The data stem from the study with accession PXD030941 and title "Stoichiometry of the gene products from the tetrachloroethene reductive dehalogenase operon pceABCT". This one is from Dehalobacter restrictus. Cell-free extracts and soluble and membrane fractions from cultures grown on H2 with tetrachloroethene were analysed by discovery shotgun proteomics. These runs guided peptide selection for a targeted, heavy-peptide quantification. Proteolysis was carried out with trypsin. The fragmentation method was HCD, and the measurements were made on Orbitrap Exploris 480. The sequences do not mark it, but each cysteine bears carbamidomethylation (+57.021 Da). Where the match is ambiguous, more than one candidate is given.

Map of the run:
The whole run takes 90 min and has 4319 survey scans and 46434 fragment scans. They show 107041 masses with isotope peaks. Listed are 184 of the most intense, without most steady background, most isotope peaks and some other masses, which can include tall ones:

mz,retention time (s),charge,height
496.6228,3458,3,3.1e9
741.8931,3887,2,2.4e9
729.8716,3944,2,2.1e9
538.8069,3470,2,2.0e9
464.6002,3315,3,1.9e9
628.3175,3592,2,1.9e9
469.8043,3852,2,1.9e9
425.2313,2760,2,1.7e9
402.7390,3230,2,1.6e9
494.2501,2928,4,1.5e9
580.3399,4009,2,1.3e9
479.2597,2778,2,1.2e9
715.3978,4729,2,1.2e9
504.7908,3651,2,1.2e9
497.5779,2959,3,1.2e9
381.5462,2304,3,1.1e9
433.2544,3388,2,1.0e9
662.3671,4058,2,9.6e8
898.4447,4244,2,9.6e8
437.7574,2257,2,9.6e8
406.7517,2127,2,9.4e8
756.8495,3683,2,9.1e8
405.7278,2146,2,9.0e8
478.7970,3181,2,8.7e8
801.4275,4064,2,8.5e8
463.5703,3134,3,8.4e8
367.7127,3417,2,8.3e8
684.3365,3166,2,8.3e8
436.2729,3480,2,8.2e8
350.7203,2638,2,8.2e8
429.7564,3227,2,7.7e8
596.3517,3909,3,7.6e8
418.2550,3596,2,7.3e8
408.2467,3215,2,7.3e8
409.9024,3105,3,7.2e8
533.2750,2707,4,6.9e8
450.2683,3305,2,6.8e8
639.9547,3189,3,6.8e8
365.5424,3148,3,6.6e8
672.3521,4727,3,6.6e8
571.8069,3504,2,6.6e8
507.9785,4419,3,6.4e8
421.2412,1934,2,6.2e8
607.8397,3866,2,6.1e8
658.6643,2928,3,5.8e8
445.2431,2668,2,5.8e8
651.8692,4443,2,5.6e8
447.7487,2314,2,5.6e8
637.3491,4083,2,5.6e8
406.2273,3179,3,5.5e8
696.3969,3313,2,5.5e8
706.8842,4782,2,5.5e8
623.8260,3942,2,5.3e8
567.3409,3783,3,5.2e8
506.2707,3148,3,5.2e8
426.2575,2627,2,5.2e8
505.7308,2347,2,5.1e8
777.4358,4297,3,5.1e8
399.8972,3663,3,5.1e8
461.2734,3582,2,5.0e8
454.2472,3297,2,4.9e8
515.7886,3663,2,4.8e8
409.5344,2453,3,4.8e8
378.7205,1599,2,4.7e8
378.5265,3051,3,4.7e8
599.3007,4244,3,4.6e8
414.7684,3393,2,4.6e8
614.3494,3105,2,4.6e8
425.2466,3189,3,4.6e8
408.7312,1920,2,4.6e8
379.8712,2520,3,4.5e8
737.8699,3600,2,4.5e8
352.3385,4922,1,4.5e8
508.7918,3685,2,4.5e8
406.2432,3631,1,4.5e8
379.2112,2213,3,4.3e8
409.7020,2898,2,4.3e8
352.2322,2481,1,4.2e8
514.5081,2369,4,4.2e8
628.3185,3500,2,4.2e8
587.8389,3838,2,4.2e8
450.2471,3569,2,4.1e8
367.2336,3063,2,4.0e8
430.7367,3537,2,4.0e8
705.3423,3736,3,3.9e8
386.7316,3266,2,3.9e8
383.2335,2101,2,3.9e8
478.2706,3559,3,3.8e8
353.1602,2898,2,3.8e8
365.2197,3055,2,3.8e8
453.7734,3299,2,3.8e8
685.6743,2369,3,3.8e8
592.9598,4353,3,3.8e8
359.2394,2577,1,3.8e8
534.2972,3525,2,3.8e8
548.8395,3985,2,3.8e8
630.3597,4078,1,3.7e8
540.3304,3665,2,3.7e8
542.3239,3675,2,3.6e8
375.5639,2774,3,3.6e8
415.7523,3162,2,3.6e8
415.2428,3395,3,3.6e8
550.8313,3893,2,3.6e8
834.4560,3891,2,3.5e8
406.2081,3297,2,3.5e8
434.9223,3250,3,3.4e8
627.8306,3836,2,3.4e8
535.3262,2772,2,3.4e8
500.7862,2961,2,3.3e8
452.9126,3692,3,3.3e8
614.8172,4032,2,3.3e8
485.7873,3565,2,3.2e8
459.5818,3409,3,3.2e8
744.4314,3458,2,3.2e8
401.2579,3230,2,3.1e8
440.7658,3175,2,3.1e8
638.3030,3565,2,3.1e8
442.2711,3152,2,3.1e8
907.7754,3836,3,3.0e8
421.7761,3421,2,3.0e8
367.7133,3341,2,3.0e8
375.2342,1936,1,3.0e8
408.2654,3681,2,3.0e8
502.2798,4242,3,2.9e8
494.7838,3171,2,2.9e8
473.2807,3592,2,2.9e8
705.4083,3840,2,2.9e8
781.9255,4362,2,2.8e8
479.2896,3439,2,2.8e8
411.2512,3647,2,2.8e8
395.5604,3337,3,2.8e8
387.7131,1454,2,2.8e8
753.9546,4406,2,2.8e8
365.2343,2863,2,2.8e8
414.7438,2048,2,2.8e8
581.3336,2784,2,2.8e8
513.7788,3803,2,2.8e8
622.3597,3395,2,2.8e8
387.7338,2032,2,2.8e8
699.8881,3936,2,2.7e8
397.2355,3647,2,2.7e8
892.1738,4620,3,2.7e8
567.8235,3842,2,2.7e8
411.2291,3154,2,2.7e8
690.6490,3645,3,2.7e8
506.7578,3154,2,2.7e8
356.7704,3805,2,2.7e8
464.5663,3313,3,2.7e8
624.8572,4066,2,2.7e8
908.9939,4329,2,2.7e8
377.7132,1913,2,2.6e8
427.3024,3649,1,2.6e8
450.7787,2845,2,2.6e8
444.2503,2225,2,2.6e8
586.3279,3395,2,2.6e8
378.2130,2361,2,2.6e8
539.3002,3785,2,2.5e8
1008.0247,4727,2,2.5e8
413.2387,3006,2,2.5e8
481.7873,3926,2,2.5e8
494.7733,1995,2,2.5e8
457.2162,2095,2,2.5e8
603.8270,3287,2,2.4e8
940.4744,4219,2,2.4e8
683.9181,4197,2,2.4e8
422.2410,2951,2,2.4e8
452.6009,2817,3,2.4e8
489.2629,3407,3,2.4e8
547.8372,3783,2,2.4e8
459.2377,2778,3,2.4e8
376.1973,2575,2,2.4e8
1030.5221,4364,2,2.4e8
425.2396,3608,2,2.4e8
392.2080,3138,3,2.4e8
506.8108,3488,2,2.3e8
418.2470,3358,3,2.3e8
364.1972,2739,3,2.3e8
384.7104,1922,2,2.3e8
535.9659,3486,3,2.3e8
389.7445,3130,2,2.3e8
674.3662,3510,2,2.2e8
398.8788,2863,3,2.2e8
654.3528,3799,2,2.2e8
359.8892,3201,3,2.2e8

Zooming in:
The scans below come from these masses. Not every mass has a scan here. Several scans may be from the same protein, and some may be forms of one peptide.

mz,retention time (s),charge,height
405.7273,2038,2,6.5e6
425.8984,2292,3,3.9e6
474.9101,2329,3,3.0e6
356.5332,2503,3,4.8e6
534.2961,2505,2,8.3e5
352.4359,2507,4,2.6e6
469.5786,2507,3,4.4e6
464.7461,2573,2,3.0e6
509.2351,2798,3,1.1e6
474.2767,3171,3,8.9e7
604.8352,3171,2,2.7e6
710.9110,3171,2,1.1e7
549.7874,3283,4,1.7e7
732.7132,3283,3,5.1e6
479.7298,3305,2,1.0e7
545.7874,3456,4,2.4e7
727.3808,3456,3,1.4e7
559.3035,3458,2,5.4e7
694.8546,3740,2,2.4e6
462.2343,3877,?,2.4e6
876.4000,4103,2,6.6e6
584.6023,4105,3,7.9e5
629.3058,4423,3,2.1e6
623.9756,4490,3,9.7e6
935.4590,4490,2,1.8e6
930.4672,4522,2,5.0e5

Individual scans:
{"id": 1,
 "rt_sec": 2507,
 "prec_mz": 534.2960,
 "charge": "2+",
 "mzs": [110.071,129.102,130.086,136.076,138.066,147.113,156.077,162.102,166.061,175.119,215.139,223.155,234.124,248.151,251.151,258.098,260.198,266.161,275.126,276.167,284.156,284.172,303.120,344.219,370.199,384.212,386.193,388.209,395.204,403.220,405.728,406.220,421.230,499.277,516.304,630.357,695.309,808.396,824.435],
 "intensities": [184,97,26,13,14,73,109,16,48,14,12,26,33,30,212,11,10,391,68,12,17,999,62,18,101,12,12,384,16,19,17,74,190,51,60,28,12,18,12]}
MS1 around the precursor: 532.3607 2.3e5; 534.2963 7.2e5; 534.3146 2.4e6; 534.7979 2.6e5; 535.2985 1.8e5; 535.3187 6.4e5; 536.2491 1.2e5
Peak assignments: 147.113 y1, 260.198 y2, 405.728 y7++, 395.204 b4, 695.309 b7, 808.396 b8, 129.102 y1-H2O, 130.086 y1-NH3, 110.071 immonium H
Top candidate: SGIHQDGILK (85%) / anything else (15%)

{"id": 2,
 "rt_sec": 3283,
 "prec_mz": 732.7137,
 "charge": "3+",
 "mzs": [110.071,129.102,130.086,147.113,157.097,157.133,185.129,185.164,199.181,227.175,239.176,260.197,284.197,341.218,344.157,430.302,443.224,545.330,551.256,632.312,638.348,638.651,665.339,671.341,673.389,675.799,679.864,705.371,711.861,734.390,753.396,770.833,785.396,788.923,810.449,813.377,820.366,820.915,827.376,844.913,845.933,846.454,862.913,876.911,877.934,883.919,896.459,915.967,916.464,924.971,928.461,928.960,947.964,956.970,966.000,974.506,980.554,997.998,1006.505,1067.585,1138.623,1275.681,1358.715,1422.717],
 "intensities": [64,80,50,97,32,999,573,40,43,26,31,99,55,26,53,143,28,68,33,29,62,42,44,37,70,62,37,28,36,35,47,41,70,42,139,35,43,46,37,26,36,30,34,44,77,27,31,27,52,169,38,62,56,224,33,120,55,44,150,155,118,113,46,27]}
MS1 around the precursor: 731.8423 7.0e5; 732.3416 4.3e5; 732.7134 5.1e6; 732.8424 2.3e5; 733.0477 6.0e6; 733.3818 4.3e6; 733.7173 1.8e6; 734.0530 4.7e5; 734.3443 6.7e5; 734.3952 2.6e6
Peak assignments: 147.113 y1, 260.197 y2, 430.302 y4, 545.330 y5, 673.389 y6, 810.449 y7, 980.554 y9, 1067.585 y10, 1138.623 y11, 1275.681 y12, 638.348 y12++, 1422.717 y13, 711.861 y13++, 785.396 y14++, 820.915 y15++, 877.934 y16++, 928.461 y17++, 956.970 y18++, 1006.505 y19++, 671.341 y19+++, 185.129 b2, 284.197 b3, 341.218 b4, 883.919 b17++, 129.102 y1-H2O, 130.086 y1-NH3, 1358.715 y13-CH4SO, 679.864 y13-CH4SO++, 753.396 y14-CH4SO++, 845.933 y16-CH4SO++, 896.459 y17-CH4SO++, 924.971 y18-CH4SO++, 947.964 y18-H2O++, 974.506 y19-CH4SO++, 997.998 y19-NH3++, 157.133 a2, 157.097 internal-VG, 199.181 internal-IL-CO, 227.175 internal-IL, 344.157 internal-GTNA, 110.071 immonium H, 928.960 y17++ 13C
Top candidate: AIVGTNAFM(+15.99)HASGIHQDGILK (99%)

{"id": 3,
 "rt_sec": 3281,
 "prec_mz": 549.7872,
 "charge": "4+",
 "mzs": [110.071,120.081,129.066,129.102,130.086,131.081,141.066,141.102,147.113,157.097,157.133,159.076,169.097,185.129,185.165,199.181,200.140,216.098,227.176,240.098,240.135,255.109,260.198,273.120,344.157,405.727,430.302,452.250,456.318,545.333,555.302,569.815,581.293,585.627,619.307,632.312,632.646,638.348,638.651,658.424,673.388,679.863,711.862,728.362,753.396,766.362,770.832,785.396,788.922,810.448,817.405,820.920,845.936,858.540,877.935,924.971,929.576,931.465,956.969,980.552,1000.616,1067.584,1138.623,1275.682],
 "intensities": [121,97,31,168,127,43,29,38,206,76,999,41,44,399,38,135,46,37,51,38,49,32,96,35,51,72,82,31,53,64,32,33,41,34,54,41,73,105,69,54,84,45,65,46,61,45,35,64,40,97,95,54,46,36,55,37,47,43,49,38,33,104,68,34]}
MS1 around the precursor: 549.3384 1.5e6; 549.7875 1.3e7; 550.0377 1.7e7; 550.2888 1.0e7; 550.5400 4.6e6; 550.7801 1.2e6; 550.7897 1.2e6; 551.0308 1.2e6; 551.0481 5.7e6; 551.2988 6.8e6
The same neutral mass as scan 2, at another charge and at about the same time. Recurring here: that scan's y11, y12, y12++, y13++, y14++, y15++, y16++ and y18++.
Peak assignments: 147.113 y1, 260.198 y2, 430.302 y4, 545.333 y5, 673.388 y6, 810.448 y7, 405.727 y7++, 980.552 y9, 1067.584 y10, 1138.623 y11, 569.815 y11++, 1275.682 y12, 638.348 y12++, 711.862 y13++, 785.396 y14++, 820.920 y15++, 877.935 y16++, 585.627 y16+++, 619.307 y17+++, 956.969 y18++, 185.129 b2, 129.102 y1-H2O, 130.086 y1-NH3, 679.863 y13-CH4SO++, 753.396 y14-CH4SO++, 845.936 y16-CH4SO++, 924.971 y18-CH4SO++, 817.405 b16-H2O++, 157.133 a2, 131.081 internal-GT-CO, 141.066 internal-GT-H2O, 157.097 internal-VG, 159.076 internal-GT, 199.181 internal-IL-CO, 216.098 internal-TN, 227.176 internal-IL, 255.109 internal-GTN-H2O, 273.120 internal-GTN, 344.157 internal-GTNA, 110.071 immonium H, 120.081 immonium F
Top candidate: AIVGTNAFM(+15.99)HASGIHQDGILK (99%)

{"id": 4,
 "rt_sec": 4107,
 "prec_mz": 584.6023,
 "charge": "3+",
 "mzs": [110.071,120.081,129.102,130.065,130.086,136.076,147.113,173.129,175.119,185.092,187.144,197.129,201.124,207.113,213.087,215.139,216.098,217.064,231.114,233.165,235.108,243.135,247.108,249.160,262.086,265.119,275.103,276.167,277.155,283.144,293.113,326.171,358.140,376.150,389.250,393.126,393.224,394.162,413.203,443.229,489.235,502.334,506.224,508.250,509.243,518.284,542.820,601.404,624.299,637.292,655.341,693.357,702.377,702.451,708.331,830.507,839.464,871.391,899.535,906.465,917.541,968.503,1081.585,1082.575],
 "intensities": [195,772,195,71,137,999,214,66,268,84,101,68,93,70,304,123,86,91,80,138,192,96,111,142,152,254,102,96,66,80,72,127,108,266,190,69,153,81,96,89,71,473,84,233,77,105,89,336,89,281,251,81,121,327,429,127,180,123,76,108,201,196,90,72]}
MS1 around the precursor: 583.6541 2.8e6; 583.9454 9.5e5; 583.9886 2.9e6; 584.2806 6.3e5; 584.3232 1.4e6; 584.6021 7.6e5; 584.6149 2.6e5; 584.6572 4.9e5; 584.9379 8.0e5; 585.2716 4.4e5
Peak assignments: 175.119 y1, 393.224 y3, 508.250 y4, 637.292 y5, 708.331 y6, 871.391 y7, 277.155 b2, 506.224 b4, 249.160 a2, 120.081 immonium F, 136.076 immonium Y
Top candidate: YLNDVEFYAEDAFR (99%)
Apparently also in the isolation window: EYTLPDISQTVIITR/3 at m/z 583.66, with 276.167 y2, 293.113 b2, 389.250 y3, 394.162 b3, 502.334 y4, 601.404 y5, 702.451 y6, 830.507 y7, 917.541 y8

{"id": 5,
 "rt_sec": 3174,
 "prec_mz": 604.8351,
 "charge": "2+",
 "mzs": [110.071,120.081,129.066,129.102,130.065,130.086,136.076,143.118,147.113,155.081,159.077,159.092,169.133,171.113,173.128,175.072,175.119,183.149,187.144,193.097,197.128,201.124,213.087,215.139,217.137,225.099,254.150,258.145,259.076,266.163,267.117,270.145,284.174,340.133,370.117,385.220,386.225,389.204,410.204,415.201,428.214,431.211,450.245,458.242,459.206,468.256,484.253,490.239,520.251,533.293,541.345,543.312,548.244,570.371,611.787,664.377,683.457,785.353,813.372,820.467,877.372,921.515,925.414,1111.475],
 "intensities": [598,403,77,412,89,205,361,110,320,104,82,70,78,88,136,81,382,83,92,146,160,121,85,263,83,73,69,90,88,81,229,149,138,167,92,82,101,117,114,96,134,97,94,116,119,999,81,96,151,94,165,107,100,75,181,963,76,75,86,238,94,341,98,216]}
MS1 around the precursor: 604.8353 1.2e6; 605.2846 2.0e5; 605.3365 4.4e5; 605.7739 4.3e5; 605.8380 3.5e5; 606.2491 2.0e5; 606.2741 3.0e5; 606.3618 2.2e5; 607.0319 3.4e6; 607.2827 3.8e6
Peak assignments: 147.113 y1, 284.174 y2, 468.256 y4, 664.377 y6, 820.467 y8, 921.515 y9, 175.072 b2, 389.204 b4, 129.102 y1-H2O, 130.086 y1-NH3, 266.163 y2-H2O, 450.245 y4-H2O, 270.145 b3-H2O, 428.214 b5-H2O, 254.150 internal-GVP, 258.145 internal-TGV, 110.071 immonium H
Top candidate: SSITGVPVPSHK (99%)

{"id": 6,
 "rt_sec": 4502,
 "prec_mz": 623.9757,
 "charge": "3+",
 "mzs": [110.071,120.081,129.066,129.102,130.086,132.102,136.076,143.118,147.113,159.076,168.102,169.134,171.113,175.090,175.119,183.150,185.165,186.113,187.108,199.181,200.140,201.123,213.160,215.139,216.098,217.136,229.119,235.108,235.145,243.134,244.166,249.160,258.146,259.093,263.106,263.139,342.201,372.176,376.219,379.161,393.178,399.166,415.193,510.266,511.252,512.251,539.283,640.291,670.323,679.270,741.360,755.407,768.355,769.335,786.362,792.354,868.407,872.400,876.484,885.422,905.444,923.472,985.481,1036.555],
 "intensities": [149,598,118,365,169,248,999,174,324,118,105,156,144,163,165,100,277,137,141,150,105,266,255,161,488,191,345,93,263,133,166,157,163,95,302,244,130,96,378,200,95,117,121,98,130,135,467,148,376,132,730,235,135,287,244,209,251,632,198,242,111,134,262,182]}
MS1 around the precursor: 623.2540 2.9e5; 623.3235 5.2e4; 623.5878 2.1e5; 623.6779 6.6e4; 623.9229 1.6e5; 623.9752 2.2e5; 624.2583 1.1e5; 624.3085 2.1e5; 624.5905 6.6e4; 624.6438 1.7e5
Peak assignments: 147.113 y1, 376.219 y3, 539.283 y4, 670.323 y5, 741.360 y6, 872.400 y7, 985.481 y8, 129.066 b2, 415.193 b5, 786.362 b8, 129.102 y1-H2O, 130.086 y1-NH3, 258.146 y2-NH3, 510.266 b6-H2O, 511.252 b6-NH3, 640.291 b7-NH3, 768.355 b8-H2O, 769.335 b8-NH3, 868.407 b9-NH3, 185.165 internal-VI-CO, 201.123 internal-EV-CO, 213.160 internal-VI, 215.139 internal-LE-CO, 216.098 internal-NT, 229.119 internal-EV, 243.134 internal-LE, 259.093 internal-EE, 342.201 internal-EVI, 372.176 internal-LEE, 393.178 internal-YTQ, 136.076 immonium Y
Top candidate: AGNTALEEVIMAMYTQK (99%)

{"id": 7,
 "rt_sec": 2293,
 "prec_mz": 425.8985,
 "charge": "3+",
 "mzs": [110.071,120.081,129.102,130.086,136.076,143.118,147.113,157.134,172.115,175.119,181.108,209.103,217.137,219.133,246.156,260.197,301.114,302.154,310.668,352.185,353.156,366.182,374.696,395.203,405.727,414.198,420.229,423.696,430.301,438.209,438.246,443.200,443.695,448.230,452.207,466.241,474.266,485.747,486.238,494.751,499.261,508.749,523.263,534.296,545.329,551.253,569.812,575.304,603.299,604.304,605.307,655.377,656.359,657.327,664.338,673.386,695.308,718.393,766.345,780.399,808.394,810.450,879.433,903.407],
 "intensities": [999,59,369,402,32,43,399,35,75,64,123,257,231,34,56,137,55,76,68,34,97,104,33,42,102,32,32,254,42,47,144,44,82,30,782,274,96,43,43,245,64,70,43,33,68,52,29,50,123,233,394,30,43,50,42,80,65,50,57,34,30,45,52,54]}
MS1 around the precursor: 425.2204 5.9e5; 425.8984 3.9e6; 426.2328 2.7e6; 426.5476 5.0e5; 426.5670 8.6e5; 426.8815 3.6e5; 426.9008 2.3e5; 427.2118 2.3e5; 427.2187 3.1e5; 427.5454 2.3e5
Relative to scan 1, this peptide measures about 208.10 Da heavier. The peaks in common include scan 1's y1, y2 and y7++. Moved by the same mass: that scan's b4 to 603.299 (b6 here), b7 to 903.407 (b9 here).
Peak assignments: 147.113 y1, 260.197 y2, 430.301 y4, 545.329 y5, 673.386 y6, 810.450 y7, 405.727 y7++, 534.296 y10++, 569.812 y11++, 209.103 b2, 353.156 b4, 466.241 b5, 603.299 b6, 302.154 b6++, 366.182 b7++, 423.696 b8++, 903.407 b9, 452.207 b9++, 508.749 b10++, 129.102 y1-H2O, 130.086 y1-NH3, 655.377 y6-H2O, 656.359 y6-NH3, 448.230 b5-H2O, 443.200 b9-H2O++, 443.695 b9-NH3++, 181.108 a2, 438.246 a5, 575.304 a6, 301.114 internal-QDG, 395.203 internal-SGIH, 414.198 internal-QDGI, 110.071 immonium H
Top candidate: HASGIHQDGILK (99%)

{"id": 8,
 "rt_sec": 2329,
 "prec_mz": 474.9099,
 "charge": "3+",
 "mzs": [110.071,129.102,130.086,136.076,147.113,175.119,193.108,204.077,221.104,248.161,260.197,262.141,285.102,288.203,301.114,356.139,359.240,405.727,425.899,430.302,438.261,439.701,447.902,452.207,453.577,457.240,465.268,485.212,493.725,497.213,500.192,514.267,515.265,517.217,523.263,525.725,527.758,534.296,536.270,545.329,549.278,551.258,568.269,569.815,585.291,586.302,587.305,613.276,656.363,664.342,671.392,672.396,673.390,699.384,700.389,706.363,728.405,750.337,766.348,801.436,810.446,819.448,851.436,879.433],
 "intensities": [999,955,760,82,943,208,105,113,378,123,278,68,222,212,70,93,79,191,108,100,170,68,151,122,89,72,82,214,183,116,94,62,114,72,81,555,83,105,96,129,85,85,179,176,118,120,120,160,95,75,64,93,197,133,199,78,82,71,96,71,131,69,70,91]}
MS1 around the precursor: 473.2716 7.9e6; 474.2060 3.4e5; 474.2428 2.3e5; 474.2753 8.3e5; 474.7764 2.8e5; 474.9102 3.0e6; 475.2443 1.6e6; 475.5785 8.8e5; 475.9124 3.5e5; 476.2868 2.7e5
Relative to scan 2, the neutral mass is about 773.41 Da lighter. Shared peaks include scan 2's y1, y2, y4, y5, y6 and y7. Shifted by that mass, divided by the ion's charge: scan 2's b17++ to 497.213 (b9++ here).
Peak assignments: 147.113 y1, 260.197 y2, 430.302 y4, 545.329 y5, 673.390 y6, 810.446 y7, 405.727 y7++, 534.296 y10++, 569.815 y11++, 425.899 y12+++, 285.102 b2, 356.139 b3, 500.192 b5, 613.276 b6, 750.337 b7, 439.701 b8++, 497.213 b9++, 525.725 b10++, 129.102 y1-H2O, 130.086 y1-NH3, 656.363 y6-NH3, 221.104 b2-CH4SO, 549.278 b6-CH4SO, 453.577 prec-CH4SO+++, 301.114 internal-QDG, 110.071 immonium H
Top candidate: M(+15.99)HASGIHQDGILK (99%)

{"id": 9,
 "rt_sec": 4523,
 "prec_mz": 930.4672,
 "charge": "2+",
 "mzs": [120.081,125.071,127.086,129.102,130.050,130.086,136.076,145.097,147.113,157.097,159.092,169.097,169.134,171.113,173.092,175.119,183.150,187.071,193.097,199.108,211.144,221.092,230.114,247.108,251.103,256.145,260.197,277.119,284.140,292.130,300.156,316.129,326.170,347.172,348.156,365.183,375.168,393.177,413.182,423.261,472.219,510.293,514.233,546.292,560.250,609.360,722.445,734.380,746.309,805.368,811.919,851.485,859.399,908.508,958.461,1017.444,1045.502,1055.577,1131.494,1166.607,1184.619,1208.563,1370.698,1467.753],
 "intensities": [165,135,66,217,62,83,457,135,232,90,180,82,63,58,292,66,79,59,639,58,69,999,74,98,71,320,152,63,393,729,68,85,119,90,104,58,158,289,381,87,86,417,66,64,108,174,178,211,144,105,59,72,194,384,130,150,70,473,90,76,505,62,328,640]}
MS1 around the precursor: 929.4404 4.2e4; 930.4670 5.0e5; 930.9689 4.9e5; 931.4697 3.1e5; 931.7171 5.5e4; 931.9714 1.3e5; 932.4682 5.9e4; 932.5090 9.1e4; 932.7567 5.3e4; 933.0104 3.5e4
Peak assignments: 147.113 y1, 260.197 y2, 423.261 y3, 510.293 y4, 609.360 y5, 722.445 y6, 851.485 y7, 908.508 y8, 1055.577 y9, 1184.619 y10, 1370.698 y11, 1467.753 y12, 734.380 y12++, 221.092 b2, 292.130 b3, 393.177 b4, 129.102 y1-H2O, 130.086 y1-NH3, 1166.607 y10-H2O, 375.168 b4-H2O, 472.219 b5-H2O, 193.097 a2, 365.183 a4, 145.097 internal-AT-CO, 171.113 internal-TP-CO, 173.092 internal-AT, 187.071 internal-GE, 199.108 internal-TP, 251.103 internal-SY, 256.145 internal-PW-CO, 277.119 internal-EF, 284.140 internal-PW, 300.156 internal-GEL, 316.129 internal-WE, 413.182 internal-PWE, 514.233 internal-TPWE, 560.250 internal-PWEF, 746.309 internal-PWEFGE, 120.081 immonium F, 136.076 immonium Y, 159.092 immonium W
Top candidate: GYATPWEFGELVSYIK (99%)

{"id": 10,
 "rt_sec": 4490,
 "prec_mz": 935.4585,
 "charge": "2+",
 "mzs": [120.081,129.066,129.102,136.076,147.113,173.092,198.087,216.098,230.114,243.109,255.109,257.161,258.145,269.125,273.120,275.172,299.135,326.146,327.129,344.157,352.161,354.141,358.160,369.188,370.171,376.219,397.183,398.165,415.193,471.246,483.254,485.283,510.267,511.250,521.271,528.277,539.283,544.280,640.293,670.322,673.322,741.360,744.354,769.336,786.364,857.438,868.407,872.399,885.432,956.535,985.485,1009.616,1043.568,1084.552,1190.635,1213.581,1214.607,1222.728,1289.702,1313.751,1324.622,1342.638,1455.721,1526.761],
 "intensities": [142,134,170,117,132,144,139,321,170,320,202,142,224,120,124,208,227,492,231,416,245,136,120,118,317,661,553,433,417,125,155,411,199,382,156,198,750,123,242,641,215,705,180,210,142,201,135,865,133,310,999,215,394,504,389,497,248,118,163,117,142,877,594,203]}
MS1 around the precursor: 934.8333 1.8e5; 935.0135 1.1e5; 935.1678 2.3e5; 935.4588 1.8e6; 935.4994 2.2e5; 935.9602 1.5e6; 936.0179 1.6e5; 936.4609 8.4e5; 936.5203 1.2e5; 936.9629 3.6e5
The same neutral mass as scan 6, at another charge and at about the same time. The peaks in common include scan 6's b8, y1, y3, y4, y5, y6, y7 and y8.
Peak assignments: 147.113 y1, 275.172 y2, 376.219 y3, 539.283 y4, 670.322 y5, 741.360 y6, 872.399 y7, 985.485 y8, 1084.552 y9, 1342.638 y11, 1455.721 y12, 1526.761 y13, 129.066 b2, 243.109 b3, 344.157 b4, 415.193 b5, 528.277 b6, 786.364 b8, 885.432 b9, 129.102 y1-H2O, 257.161 y2-H2O, 258.145 y2-NH3, 521.271 y4-H2O, 1324.622 y11-H2O, 326.146 b4-H2O, 327.129 b4-NH3, 397.183 b5-H2O, 398.165 b5-NH3, 510.267 b6-H2O, 511.250 b6-NH3, 640.293 b7-NH3, 769.336 b8-NH3, 868.407 b9-NH3, 173.092 internal-TA, 198.087 internal-NT-H2O, 216.098 internal-NT, 230.114 internal-TQ, 255.109 internal-GNT-H2O, 273.120 internal-GNT, 358.160 internal-EEV, 471.246 internal-LEEV, 136.076 immonium Y
Top candidate: AGNTALEEVIMAMYTQK (99%)
Apparently also in the isolation window: TLREEDIQTNVTLVFSPVQALMAAR/3 at m/z 934.83, with 744.354 b6, 857.438 b7, 956.535 y9, 1043.568 y10, 1190.635 y11, 1289.702 y12

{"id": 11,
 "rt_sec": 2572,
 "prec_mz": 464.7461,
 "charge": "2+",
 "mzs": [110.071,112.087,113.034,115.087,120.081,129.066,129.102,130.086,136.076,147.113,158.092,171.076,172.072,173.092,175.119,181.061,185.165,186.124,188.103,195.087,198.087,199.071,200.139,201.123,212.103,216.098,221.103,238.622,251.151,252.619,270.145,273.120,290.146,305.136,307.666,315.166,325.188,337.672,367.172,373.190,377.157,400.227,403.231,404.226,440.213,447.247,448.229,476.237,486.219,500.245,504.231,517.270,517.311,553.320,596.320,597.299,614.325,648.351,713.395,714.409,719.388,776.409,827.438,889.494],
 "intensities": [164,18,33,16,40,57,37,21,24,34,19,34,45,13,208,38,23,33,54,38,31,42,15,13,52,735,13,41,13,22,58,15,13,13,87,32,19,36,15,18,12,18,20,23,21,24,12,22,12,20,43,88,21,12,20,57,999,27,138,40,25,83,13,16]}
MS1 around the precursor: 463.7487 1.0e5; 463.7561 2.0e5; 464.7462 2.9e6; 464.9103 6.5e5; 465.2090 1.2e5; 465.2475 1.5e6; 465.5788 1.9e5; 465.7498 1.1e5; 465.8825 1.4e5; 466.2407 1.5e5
Peak assignments: 175.119 y1, 290.146 y2, 403.231 y3, 517.270 y4, 614.325 y5, 307.666 y5++, 713.395 y6, 827.438 y7, 216.098 b2, 315.166 b3, 158.092 y1-NH3, 273.120 y2-NH3, 500.245 y4-NH3, 596.320 y5-H2O, 597.299 y5-NH3, 198.087 b2-H2O, 199.071 b2-NH3, 188.103 a2, 212.103 internal-PN, 325.188 internal-PNI, 440.213 internal-PNID, 112.087 immonium R-NH3
Top candidate: TNVPNIDR (99%)

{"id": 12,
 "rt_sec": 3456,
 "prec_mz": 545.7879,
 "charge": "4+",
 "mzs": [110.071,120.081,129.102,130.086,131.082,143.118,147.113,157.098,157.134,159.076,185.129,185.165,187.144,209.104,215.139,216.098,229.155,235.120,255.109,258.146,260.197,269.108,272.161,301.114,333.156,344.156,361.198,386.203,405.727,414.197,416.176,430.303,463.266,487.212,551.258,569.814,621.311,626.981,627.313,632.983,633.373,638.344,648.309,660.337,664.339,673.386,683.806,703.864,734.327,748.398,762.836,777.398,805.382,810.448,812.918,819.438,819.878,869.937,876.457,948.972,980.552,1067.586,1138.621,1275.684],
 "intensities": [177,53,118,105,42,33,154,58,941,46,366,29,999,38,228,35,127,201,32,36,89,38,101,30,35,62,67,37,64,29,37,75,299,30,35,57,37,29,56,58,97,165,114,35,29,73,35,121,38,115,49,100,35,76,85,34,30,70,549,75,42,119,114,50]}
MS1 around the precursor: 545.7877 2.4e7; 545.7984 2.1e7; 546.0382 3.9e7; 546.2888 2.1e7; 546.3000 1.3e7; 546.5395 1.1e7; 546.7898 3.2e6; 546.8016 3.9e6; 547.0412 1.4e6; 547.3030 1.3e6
Relative to scan 2, this peptide measures about 16.00 Da lighter. Recurring here: scan 2's y4, y6, y7, y9, y10, y11, y12 and y12++. Moved by the same mass, divided by the ion's charge: scan 2's y13++ to 703.864, y14++ to 777.398, y15++ to 812.918, y16++ to 869.937, y18++ to 948.972.
Peak assignments: 147.113 y1, 260.197 y2, 187.144 y3++, 430.303 y4, 673.386 y6, 810.448 y7, 405.727 y7++, 980.552 y9, 1067.586 y10, 1138.621 y11, 569.814 y11++, 1275.684 y12, 638.344 y12++, 703.864 y13++, 777.398 y14++, 812.918 y15++, 869.937 y16++, 948.972 y18++, 632.983 y18+++, 185.129 b2, 129.102 y1-H2O, 130.086 y1-NH3, 157.134 a2, 131.082 internal-GT-CO, 157.098 internal-VG, 159.076 internal-GT, 209.104 internal-HA, 216.098 internal-TN, 258.146 internal-VGT, 269.108 internal-MH, 301.114 internal-QDG, 333.156 internal-NAF, 344.156 internal-GTNA, 414.197 internal-QDGI, 416.176 internal-FMH, 487.212 internal-AFMH, 110.071 immonium H, 120.081 immonium F
Top candidate: AIVGTNAFMHASGIHQDGILK (99%)

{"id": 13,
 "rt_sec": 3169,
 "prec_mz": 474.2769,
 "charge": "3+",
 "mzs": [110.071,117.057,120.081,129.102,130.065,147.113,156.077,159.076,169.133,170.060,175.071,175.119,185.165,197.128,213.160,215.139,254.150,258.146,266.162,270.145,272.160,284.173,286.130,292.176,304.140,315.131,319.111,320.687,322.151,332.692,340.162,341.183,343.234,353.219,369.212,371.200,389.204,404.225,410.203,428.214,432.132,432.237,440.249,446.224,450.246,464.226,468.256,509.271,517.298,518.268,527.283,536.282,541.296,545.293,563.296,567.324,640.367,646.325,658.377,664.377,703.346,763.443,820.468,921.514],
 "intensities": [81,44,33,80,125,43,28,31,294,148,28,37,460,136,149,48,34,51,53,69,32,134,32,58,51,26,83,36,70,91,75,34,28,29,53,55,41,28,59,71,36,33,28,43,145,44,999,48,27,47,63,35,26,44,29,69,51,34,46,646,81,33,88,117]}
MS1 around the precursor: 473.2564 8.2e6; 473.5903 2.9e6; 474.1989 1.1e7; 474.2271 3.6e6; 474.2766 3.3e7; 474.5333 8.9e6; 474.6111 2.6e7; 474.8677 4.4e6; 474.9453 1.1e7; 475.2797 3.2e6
Relative to scan 5, this peptide measures about 212.15 Da heavier. The two peak together, so the shorter may have broken off the longer in the ion source. Shared peaks include scan 5's y1, y2, y4, y6, y8 and y9.
Peak assignments: 147.113 y1, 284.173 y2, 371.200 y3, 468.256 y4, 567.324 y5, 664.377 y6, 332.692 y6++, 763.443 y7, 820.468 y8, 921.514 y9, 213.160 b2, 658.377 b7, 129.102 y1-H2O, 266.162 y2-H2O, 450.246 y4-H2O, 369.212 b4-H2O, 640.367 b7-H2O, 185.165 a2, 159.076 internal-TG, 169.133 internal-VP-CO, 175.071 internal-SS, 197.128 internal-VP, 215.139 internal-IT, 254.150 internal-GVP, 258.146 internal-TGV, 272.160 internal-ITG, 304.140 internal-PSH-H2O, 322.151 internal-PSH, 353.219 internal-GVPV, 389.204 internal-SSIT, 518.268 internal-PVPSH, 110.071 immonium H
Top candidate: LVSSITGVPVPSHK (99%)

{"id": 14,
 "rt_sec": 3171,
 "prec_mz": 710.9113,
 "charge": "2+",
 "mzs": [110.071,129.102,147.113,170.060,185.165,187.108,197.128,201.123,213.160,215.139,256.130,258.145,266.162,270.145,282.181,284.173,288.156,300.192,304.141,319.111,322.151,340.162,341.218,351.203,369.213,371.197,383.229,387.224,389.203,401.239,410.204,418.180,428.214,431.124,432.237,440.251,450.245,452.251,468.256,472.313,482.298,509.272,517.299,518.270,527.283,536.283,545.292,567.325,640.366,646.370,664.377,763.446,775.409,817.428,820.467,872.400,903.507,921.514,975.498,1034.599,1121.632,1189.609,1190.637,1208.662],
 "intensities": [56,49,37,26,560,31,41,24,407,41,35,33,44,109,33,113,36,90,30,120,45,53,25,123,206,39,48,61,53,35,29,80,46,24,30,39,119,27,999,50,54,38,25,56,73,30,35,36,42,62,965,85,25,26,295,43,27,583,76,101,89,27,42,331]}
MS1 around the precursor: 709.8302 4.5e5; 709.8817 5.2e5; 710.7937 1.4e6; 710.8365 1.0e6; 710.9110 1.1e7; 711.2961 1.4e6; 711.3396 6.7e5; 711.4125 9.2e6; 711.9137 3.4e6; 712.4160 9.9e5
The same neutral mass as scan 13, in a different charge state and at about the same time. Recurring here: that scan's y1, y2, y4, y5, y6, y7, y8 and y9.
Peak assignments: 147.113 y1, 284.173 y2, 468.256 y4, 567.325 y5, 664.377 y6, 763.446 y7, 820.467 y8, 921.514 y9, 1034.599 y10, 1121.632 y11, 1208.662 y12, 213.160 b2, 300.192 b3, 387.224 b4, 129.102 y1-H2O, 266.162 y2-H2O, 450.245 y4-H2O, 646.370 y6-H2O, 903.507 y9-H2O, 452.251 y9-H2O++, 282.181 b3-H2O, 369.213 b4-H2O, 482.298 b5-H2O, 640.366 b7-H2O, 185.165 a2, 187.108 internal-VS, 197.128 internal-VP, 201.123 internal-SI, 215.139 internal-IT, 258.145 internal-TGV, 270.145 internal-SSI-H2O, 288.156 internal-SSI, 304.141 internal-PSH-H2O, 322.151 internal-PSH, 389.203 internal-SSIT, 518.270 internal-PVPSH, 110.071 immonium H
Top candidate: LVSSITGVPVPSHK (99%)

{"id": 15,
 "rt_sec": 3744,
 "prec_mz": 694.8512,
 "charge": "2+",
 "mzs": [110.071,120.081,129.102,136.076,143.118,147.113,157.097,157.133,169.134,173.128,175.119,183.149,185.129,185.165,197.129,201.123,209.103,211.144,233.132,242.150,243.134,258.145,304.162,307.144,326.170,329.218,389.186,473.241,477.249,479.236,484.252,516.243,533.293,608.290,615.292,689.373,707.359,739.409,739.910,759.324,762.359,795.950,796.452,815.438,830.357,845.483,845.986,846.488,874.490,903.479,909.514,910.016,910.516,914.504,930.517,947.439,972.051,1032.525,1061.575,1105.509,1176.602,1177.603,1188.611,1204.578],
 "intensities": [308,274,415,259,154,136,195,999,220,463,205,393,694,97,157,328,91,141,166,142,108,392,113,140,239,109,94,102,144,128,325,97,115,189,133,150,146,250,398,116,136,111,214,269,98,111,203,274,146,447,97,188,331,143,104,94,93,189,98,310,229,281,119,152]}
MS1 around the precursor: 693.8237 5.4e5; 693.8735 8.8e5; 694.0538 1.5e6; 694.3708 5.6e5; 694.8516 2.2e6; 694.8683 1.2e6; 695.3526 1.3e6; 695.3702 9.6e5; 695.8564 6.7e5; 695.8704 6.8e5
Peak assignments: 484.252 y5, 615.292 y6, 762.359 y7, 947.439 y9, 1105.509 y11, 1204.578 y12, 185.129 b2, 258.145 y3-H2O, 157.133 a2, 110.071 immonium H, 120.081 immonium F
Top candidate: AIVGTNAFMHASGI (80%) / anything else (20%)

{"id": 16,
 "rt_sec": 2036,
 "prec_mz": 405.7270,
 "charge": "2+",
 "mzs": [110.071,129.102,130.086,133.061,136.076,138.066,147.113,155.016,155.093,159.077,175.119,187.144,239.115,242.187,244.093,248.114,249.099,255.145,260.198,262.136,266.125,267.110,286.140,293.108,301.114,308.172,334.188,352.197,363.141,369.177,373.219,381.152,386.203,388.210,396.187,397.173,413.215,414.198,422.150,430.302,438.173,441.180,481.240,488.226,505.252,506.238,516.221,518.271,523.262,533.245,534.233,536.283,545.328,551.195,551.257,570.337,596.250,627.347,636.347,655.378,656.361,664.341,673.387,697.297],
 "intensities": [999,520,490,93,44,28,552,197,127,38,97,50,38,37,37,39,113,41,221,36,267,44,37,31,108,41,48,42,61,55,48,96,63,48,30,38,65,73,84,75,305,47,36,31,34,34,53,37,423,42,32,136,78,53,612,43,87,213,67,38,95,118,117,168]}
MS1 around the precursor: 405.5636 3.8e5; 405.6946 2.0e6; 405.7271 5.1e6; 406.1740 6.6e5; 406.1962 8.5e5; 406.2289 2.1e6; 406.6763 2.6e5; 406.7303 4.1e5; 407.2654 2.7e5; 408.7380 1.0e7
Compared with scan 1, the neutral mass is about 257.14 Da lighter. Shared peaks include that scan's y1 and y2. Moved by the same mass: scan 1's b7 to 438.173 (b4 here), b8 to 551.257 (b5 here).
Peak assignments: 147.113 y1, 260.198 y2, 430.302 y4, 545.328 y5, 673.387 y6, 266.125 b2, 381.152 b3, 438.173 b4, 551.257 b5, 664.341 b6, 129.102 y1-H2O, 130.086 y1-NH3, 242.187 y2-H2O, 655.378 y6-H2O, 656.361 y6-NH3, 248.114 b2-H2O, 249.099 b2-NH3, 363.141 b3-H2O, 533.245 b5-H2O, 534.233 b5-NH3, 523.262 a5, 636.347 a6, 244.093 internal-QD, 286.140 internal-DGI, 301.114 internal-QDG, 414.198 internal-QDGI, 110.071 immonium H
Top candidate: HQDGILK (99%)

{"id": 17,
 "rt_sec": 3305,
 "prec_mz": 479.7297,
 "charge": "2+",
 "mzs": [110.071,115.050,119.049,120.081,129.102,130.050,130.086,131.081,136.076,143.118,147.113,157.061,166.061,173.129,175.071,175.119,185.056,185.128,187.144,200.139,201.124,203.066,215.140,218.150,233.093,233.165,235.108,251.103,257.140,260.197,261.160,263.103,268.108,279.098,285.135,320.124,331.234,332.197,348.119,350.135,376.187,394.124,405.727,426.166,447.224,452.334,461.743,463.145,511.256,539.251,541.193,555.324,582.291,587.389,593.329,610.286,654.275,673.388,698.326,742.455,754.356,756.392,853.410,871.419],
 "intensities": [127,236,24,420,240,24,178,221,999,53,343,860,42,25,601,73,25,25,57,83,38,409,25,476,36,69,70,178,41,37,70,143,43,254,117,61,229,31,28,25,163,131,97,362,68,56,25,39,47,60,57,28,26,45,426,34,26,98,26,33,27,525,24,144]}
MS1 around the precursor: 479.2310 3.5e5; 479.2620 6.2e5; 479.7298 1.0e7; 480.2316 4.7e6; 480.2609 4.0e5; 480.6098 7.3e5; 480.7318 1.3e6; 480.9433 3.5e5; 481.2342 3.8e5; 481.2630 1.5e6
Peak assignments: 147.113 y1, 218.150 y2, 331.234 y3, 593.329 y5, 756.392 y6, 871.419 y7, 203.066 b2, 129.102 y1-H2O, 130.086 y1-NH3, 200.139 y2-H2O, 201.124 y2-NH3, 853.410 y7-H2O, 185.056 b2-H2O, 348.119 b3-H2O, 463.145 b4-H2O, 175.071 a2, 185.128 internal-LA, 233.165 internal-FL-CO, 235.108 internal-DF-CO, 251.103 internal-DY-CO, 261.160 internal-FL, 263.103 internal-DF, 279.098 internal-DY, 332.197 internal-FLA, 376.187 internal-DFL, 394.124 internal-DYD, 426.166 internal-YDF, 447.224 internal-DFLA, 539.251 internal-YDFL, 541.193 internal-DYDF, 120.081 immonium F, 136.076 immonium Y
Top candidate: SDYDFLAK (95%)

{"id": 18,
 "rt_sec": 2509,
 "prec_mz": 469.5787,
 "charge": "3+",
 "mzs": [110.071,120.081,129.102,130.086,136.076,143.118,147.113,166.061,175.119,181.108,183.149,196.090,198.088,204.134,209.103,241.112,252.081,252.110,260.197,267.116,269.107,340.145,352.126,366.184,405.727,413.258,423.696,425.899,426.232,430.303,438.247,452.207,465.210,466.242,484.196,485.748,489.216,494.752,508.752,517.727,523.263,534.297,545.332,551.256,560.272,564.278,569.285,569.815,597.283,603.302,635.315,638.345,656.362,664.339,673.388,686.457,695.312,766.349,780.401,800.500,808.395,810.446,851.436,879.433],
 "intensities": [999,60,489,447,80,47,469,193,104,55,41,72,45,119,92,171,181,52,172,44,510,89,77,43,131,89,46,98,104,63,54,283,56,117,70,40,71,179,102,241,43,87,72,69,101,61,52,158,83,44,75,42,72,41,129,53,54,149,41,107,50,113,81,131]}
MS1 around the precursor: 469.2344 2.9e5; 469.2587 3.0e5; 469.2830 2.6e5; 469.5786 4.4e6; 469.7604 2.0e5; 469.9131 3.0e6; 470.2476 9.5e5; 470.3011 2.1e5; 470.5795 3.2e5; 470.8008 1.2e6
Relative to scan 8, this peptide measures about 15.99 Da lighter. Recurring here: that scan's y4, y5, y6, y7, y7++, y10++, y11++ and y12+++. Moved by the same mass, divided by the ion's charge: scan 8's b2 to 269.107, b3 to 340.145, b5 to 484.196, b6 to 597.283, b9++ to 489.216.
Peak assignments: 147.113 y1, 260.197 y2, 430.303 y4, 545.332 y5, 673.388 y6, 810.446 y7, 405.727 y7++, 534.297 y10++, 569.815 y11++, 638.345 y12++, 425.899 y12+++, 269.107 b2, 340.145 b3, 484.196 b5, 597.283 b6, 489.216 b9++, 517.727 b10++, 129.102 y1-H2O, 130.086 y1-NH3, 656.362 y6-NH3, 241.112 a2, 569.285 a6, 181.108 internal-HA-CO, 209.103 internal-HA, 110.071 immonium H, 426.232 y12+++ 13C
Top candidate: MHASGIHQDGILK (99%)

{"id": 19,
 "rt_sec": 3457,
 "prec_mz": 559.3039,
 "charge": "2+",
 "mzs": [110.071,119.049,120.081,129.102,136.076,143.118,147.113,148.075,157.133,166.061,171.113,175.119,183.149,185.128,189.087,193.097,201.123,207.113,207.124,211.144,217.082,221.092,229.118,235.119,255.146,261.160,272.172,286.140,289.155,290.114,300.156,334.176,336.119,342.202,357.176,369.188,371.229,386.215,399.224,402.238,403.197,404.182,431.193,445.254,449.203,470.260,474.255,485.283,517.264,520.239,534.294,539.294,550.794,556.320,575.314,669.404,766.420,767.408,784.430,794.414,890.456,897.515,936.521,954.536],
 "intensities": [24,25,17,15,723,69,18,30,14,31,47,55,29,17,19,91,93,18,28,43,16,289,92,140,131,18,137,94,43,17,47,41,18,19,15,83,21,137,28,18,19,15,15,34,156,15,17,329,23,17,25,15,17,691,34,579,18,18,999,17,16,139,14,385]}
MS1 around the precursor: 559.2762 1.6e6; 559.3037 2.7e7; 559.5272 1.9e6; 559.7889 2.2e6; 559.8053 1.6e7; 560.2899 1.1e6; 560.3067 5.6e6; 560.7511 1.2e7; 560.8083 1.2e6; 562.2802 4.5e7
Peak assignments: 175.119 y1, 272.172 y2, 386.215 y3, 485.283 y4, 556.320 y5, 669.404 y6, 784.430 y7, 897.515 y8, 954.536 y9, 221.092 b2, 334.176 b3, 449.203 b4, 255.146 y2-NH3, 369.188 y3-NH3, 539.294 y5-NH3, 766.420 y7-H2O, 767.408 y7-NH3, 936.521 y9-H2O, 431.193 b4-H2O, 193.097 a2, 550.794 prec-NH3++, 143.118 internal-GI-CO, 157.133 internal-LA-CO, 171.113 internal-GI, 185.128 internal-LA, 201.123 internal-ID-CO, 229.118 internal-ID, 286.140 internal-GID, 300.156 internal-DLA, 342.202 internal-IDL, 399.224 internal-GIDL, 136.076 immonium Y
Top candidate: YGIDLAVNPR (99%)

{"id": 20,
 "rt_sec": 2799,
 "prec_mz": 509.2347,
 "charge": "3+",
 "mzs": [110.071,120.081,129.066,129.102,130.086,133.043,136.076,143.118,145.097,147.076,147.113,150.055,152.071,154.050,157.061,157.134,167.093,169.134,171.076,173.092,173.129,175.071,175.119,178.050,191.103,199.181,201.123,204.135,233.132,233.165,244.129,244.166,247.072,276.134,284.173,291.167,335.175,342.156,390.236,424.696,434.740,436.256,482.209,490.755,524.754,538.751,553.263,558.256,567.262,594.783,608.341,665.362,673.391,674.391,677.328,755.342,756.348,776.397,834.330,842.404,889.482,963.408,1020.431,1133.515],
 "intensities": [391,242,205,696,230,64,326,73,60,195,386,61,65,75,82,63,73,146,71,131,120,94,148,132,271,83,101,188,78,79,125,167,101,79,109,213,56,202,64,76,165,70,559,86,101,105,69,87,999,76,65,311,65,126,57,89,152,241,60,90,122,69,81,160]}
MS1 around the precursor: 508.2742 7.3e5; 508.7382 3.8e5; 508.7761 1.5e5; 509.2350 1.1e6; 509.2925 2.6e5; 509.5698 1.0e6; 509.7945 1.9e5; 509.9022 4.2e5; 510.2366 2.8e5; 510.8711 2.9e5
Peak assignments: 191.103 y2, 201.123 b2, 424.696 b7++, 963.408 b8, 482.209 b8++, 538.751 b9++, 1133.515 b10, 567.262 b10++, 173.092 y2-H2O, 244.129 y3-H2O, 558.256 b10-H2O++, 173.129 a2, 110.071 immonium H, 133.043 immonium C(cam)
Top candidate: ISVHCHNDLGMATA (90%)

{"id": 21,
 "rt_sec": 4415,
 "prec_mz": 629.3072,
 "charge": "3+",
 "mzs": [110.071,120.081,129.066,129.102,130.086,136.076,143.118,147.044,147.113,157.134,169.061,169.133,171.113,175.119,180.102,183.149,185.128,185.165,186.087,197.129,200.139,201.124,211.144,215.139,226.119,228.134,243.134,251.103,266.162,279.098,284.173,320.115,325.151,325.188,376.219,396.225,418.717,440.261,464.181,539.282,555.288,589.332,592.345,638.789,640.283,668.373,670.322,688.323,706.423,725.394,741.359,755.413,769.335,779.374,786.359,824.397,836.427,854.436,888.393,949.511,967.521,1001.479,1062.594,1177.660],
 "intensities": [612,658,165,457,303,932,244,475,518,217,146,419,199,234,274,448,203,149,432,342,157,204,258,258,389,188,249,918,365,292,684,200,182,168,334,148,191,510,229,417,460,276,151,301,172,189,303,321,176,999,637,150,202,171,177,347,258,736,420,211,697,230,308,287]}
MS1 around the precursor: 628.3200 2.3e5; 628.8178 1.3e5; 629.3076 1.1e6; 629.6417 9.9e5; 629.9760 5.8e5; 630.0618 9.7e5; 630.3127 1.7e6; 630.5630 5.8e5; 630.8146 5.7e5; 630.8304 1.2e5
Against scan 6, this peptide measures about 15.99 Da heavier. Shared peaks include that scan's b2, b8, y1, y3, y4, y5 and y6. Shifted by that mass: that scan's y7 to 888.393, y8 to 1001.479.
Peak assignments: 147.113 y1, 376.219 y3, 539.282 y4, 670.322 y5, 741.359 y6, 888.393 y7, 1001.479 y8, 129.066 b2, 786.359 b8, 129.102 y1-H2O, 130.086 y1-NH3, 180.102 y3-NH3++, 824.397 y7-CH4SO, 769.335 b8-NH3, 136.076 immonium Y
Top candidate: AGNTALEEVIM(+15.99)AMYTQK (99%)

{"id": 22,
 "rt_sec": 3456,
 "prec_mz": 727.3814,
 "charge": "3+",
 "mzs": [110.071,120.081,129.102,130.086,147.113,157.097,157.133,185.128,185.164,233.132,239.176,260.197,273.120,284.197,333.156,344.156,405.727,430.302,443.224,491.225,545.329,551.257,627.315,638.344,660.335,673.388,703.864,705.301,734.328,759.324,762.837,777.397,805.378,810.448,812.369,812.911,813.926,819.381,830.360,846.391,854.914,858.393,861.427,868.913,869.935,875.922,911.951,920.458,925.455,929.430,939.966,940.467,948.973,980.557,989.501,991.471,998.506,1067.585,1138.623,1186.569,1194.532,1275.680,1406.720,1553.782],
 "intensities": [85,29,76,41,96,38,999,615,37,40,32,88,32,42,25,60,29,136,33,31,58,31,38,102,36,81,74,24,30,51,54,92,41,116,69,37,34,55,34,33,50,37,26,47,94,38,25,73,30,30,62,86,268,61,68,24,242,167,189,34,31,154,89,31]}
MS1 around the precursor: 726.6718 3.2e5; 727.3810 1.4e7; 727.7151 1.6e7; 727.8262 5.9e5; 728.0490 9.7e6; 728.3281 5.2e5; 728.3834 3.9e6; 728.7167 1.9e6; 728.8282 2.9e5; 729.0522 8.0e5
The same neutral mass as scan 12, in a different charge state and at about the same time. The peaks in common include scan 12's y11, y12, y12++, y13++, y14++, y15++, y16++ and y18++.
Peak assignments: 147.113 y1, 260.197 y2, 430.302 y4, 545.329 y5, 673.388 y6, 810.448 y7, 405.727 y7++, 980.557 y9, 1067.585 y10, 1138.623 y11, 1275.680 y12, 638.344 y12++, 1406.720 y13, 703.864 y13++, 1553.782 y14, 777.397 y14++, 812.911 y15++, 869.935 y16++, 920.458 y17++, 948.973 y18++, 998.506 y19++, 185.128 b2, 284.197 b3, 875.922 b17++, 129.102 y1-H2O, 130.086 y1-NH3, 861.427 y16-NH3++, 911.951 y17-NH3++, 939.966 y18-H2O++, 940.467 y18-NH3++, 989.501 y19-H2O++, 157.133 a2, 157.097 internal-VG, 273.120 internal-GTN, 333.156 internal-NAF, 344.156 internal-GTNA, 110.071 immonium H, 120.081 immonium F
Top candidate: AIVGTNAFMHASGIHQDGILK (99%)

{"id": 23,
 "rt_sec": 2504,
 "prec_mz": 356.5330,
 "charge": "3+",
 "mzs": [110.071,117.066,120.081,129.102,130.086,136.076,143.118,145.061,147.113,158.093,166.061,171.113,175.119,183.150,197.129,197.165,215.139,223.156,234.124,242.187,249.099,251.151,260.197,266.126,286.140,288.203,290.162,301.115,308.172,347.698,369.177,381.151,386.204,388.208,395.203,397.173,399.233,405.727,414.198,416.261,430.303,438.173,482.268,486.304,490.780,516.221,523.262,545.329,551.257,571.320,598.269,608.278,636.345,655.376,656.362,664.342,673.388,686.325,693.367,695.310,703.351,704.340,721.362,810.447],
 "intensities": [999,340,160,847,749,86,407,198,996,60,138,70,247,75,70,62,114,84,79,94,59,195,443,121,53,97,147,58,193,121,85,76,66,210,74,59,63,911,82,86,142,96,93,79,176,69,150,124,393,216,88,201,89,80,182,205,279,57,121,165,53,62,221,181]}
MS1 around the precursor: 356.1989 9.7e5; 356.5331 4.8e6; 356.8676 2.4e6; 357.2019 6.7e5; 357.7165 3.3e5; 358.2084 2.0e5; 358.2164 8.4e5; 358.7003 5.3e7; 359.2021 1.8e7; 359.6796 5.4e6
The same neutral mass as scan 1, in a different charge state and at about the same time. Shared peaks include scan 1's b4, b7, y1, y2 and y7++.
Peak assignments: 147.113 y1, 260.197 y2, 430.303 y4, 545.329 y5, 673.388 y6, 810.447 y7, 405.727 y7++, 490.780 y9++, 145.061 b2, 395.203 b4, 523.262 b5, 695.310 b7, 129.102 y1-H2O, 130.086 y1-NH3, 242.187 y2-H2O, 655.376 y6-H2O, 656.362 y6-NH3, 482.268 y9-NH3++, 117.066 a2, 143.118 internal-GI-CO, 171.113 internal-GI, 223.156 internal-IH-CO, 251.151 internal-IH, 266.126 internal-HQ, 286.140 internal-DGI, 301.115 internal-QDG, 308.172 internal-GIH, 381.151 internal-HQD, 414.198 internal-QDGI, 438.173 internal-HQDG, 110.071 immonium H
Top candidate: SGIHQDGILK (99%)

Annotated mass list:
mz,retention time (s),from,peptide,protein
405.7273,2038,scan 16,HQDGILK,leuA
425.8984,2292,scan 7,HASGIHQDGILK,leuA
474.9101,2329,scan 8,M(+15.99)HASGIHQDGILK,leuA
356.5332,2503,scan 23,SGIHQDGILK,leuA
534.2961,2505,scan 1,SGIHQDGILK,leuA
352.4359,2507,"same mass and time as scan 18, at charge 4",MHASGIHQDGILK,leuA
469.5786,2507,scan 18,MHASGIHQDGILK,leuA
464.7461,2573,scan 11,TNVPNIDR,leuA
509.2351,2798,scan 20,ISVHCHNDLGMATA,leuA
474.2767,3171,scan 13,LVSSITGVPVPSHK,leuA
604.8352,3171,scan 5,SSITGVPVPSHK,leuA
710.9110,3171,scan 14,LVSSITGVPVPSHK,leuA
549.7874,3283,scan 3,AIVGTNAFM(+15.99)HASGIHQDGILK,leuA
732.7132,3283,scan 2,AIVGTNAFM(+15.99)HASGIHQDGILK,leuA
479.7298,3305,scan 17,SDYDFLAK,leuA
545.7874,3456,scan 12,AIVGTNAFMHASGIHQDGILK,leuA
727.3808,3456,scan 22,AIVGTNAFMHASGIHQDGILK,leuA
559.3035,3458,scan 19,YGIDLAVNPR,leuA
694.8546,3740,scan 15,AIVGTNAFMHASGI (uncertain),"leuA, if the peptide is right"
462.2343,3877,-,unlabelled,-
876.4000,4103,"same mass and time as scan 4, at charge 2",YLNDVEFYAEDAFR,leuA
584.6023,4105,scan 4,YLNDVEFYAEDAFR,leuA
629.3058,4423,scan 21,AGNTALEEVIM(+15.99)AMYTQK,leuA
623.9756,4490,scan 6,AGNTALEEVIMAMYTQK,leuA
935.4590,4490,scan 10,AGNTALEEVIMAMYTQK,leuA
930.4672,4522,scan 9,GYATPWEFGELVSYIK,leuA

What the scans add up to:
- Scans 1, 2, 3, 4, 5, 6, 7, 8, 9, 10, 11, 12, 13, 14, 16, 17, 18, 19, 20, 21, 22 and 23: 14 peptides of 2-isopropylmalate synthase (leuA, A0A857DJ76). These scans cover residues 131-152, 172-195, 198-211, 235-251, 254-263 and 271-305 of its 497 residues. Scan 15 may belong here too.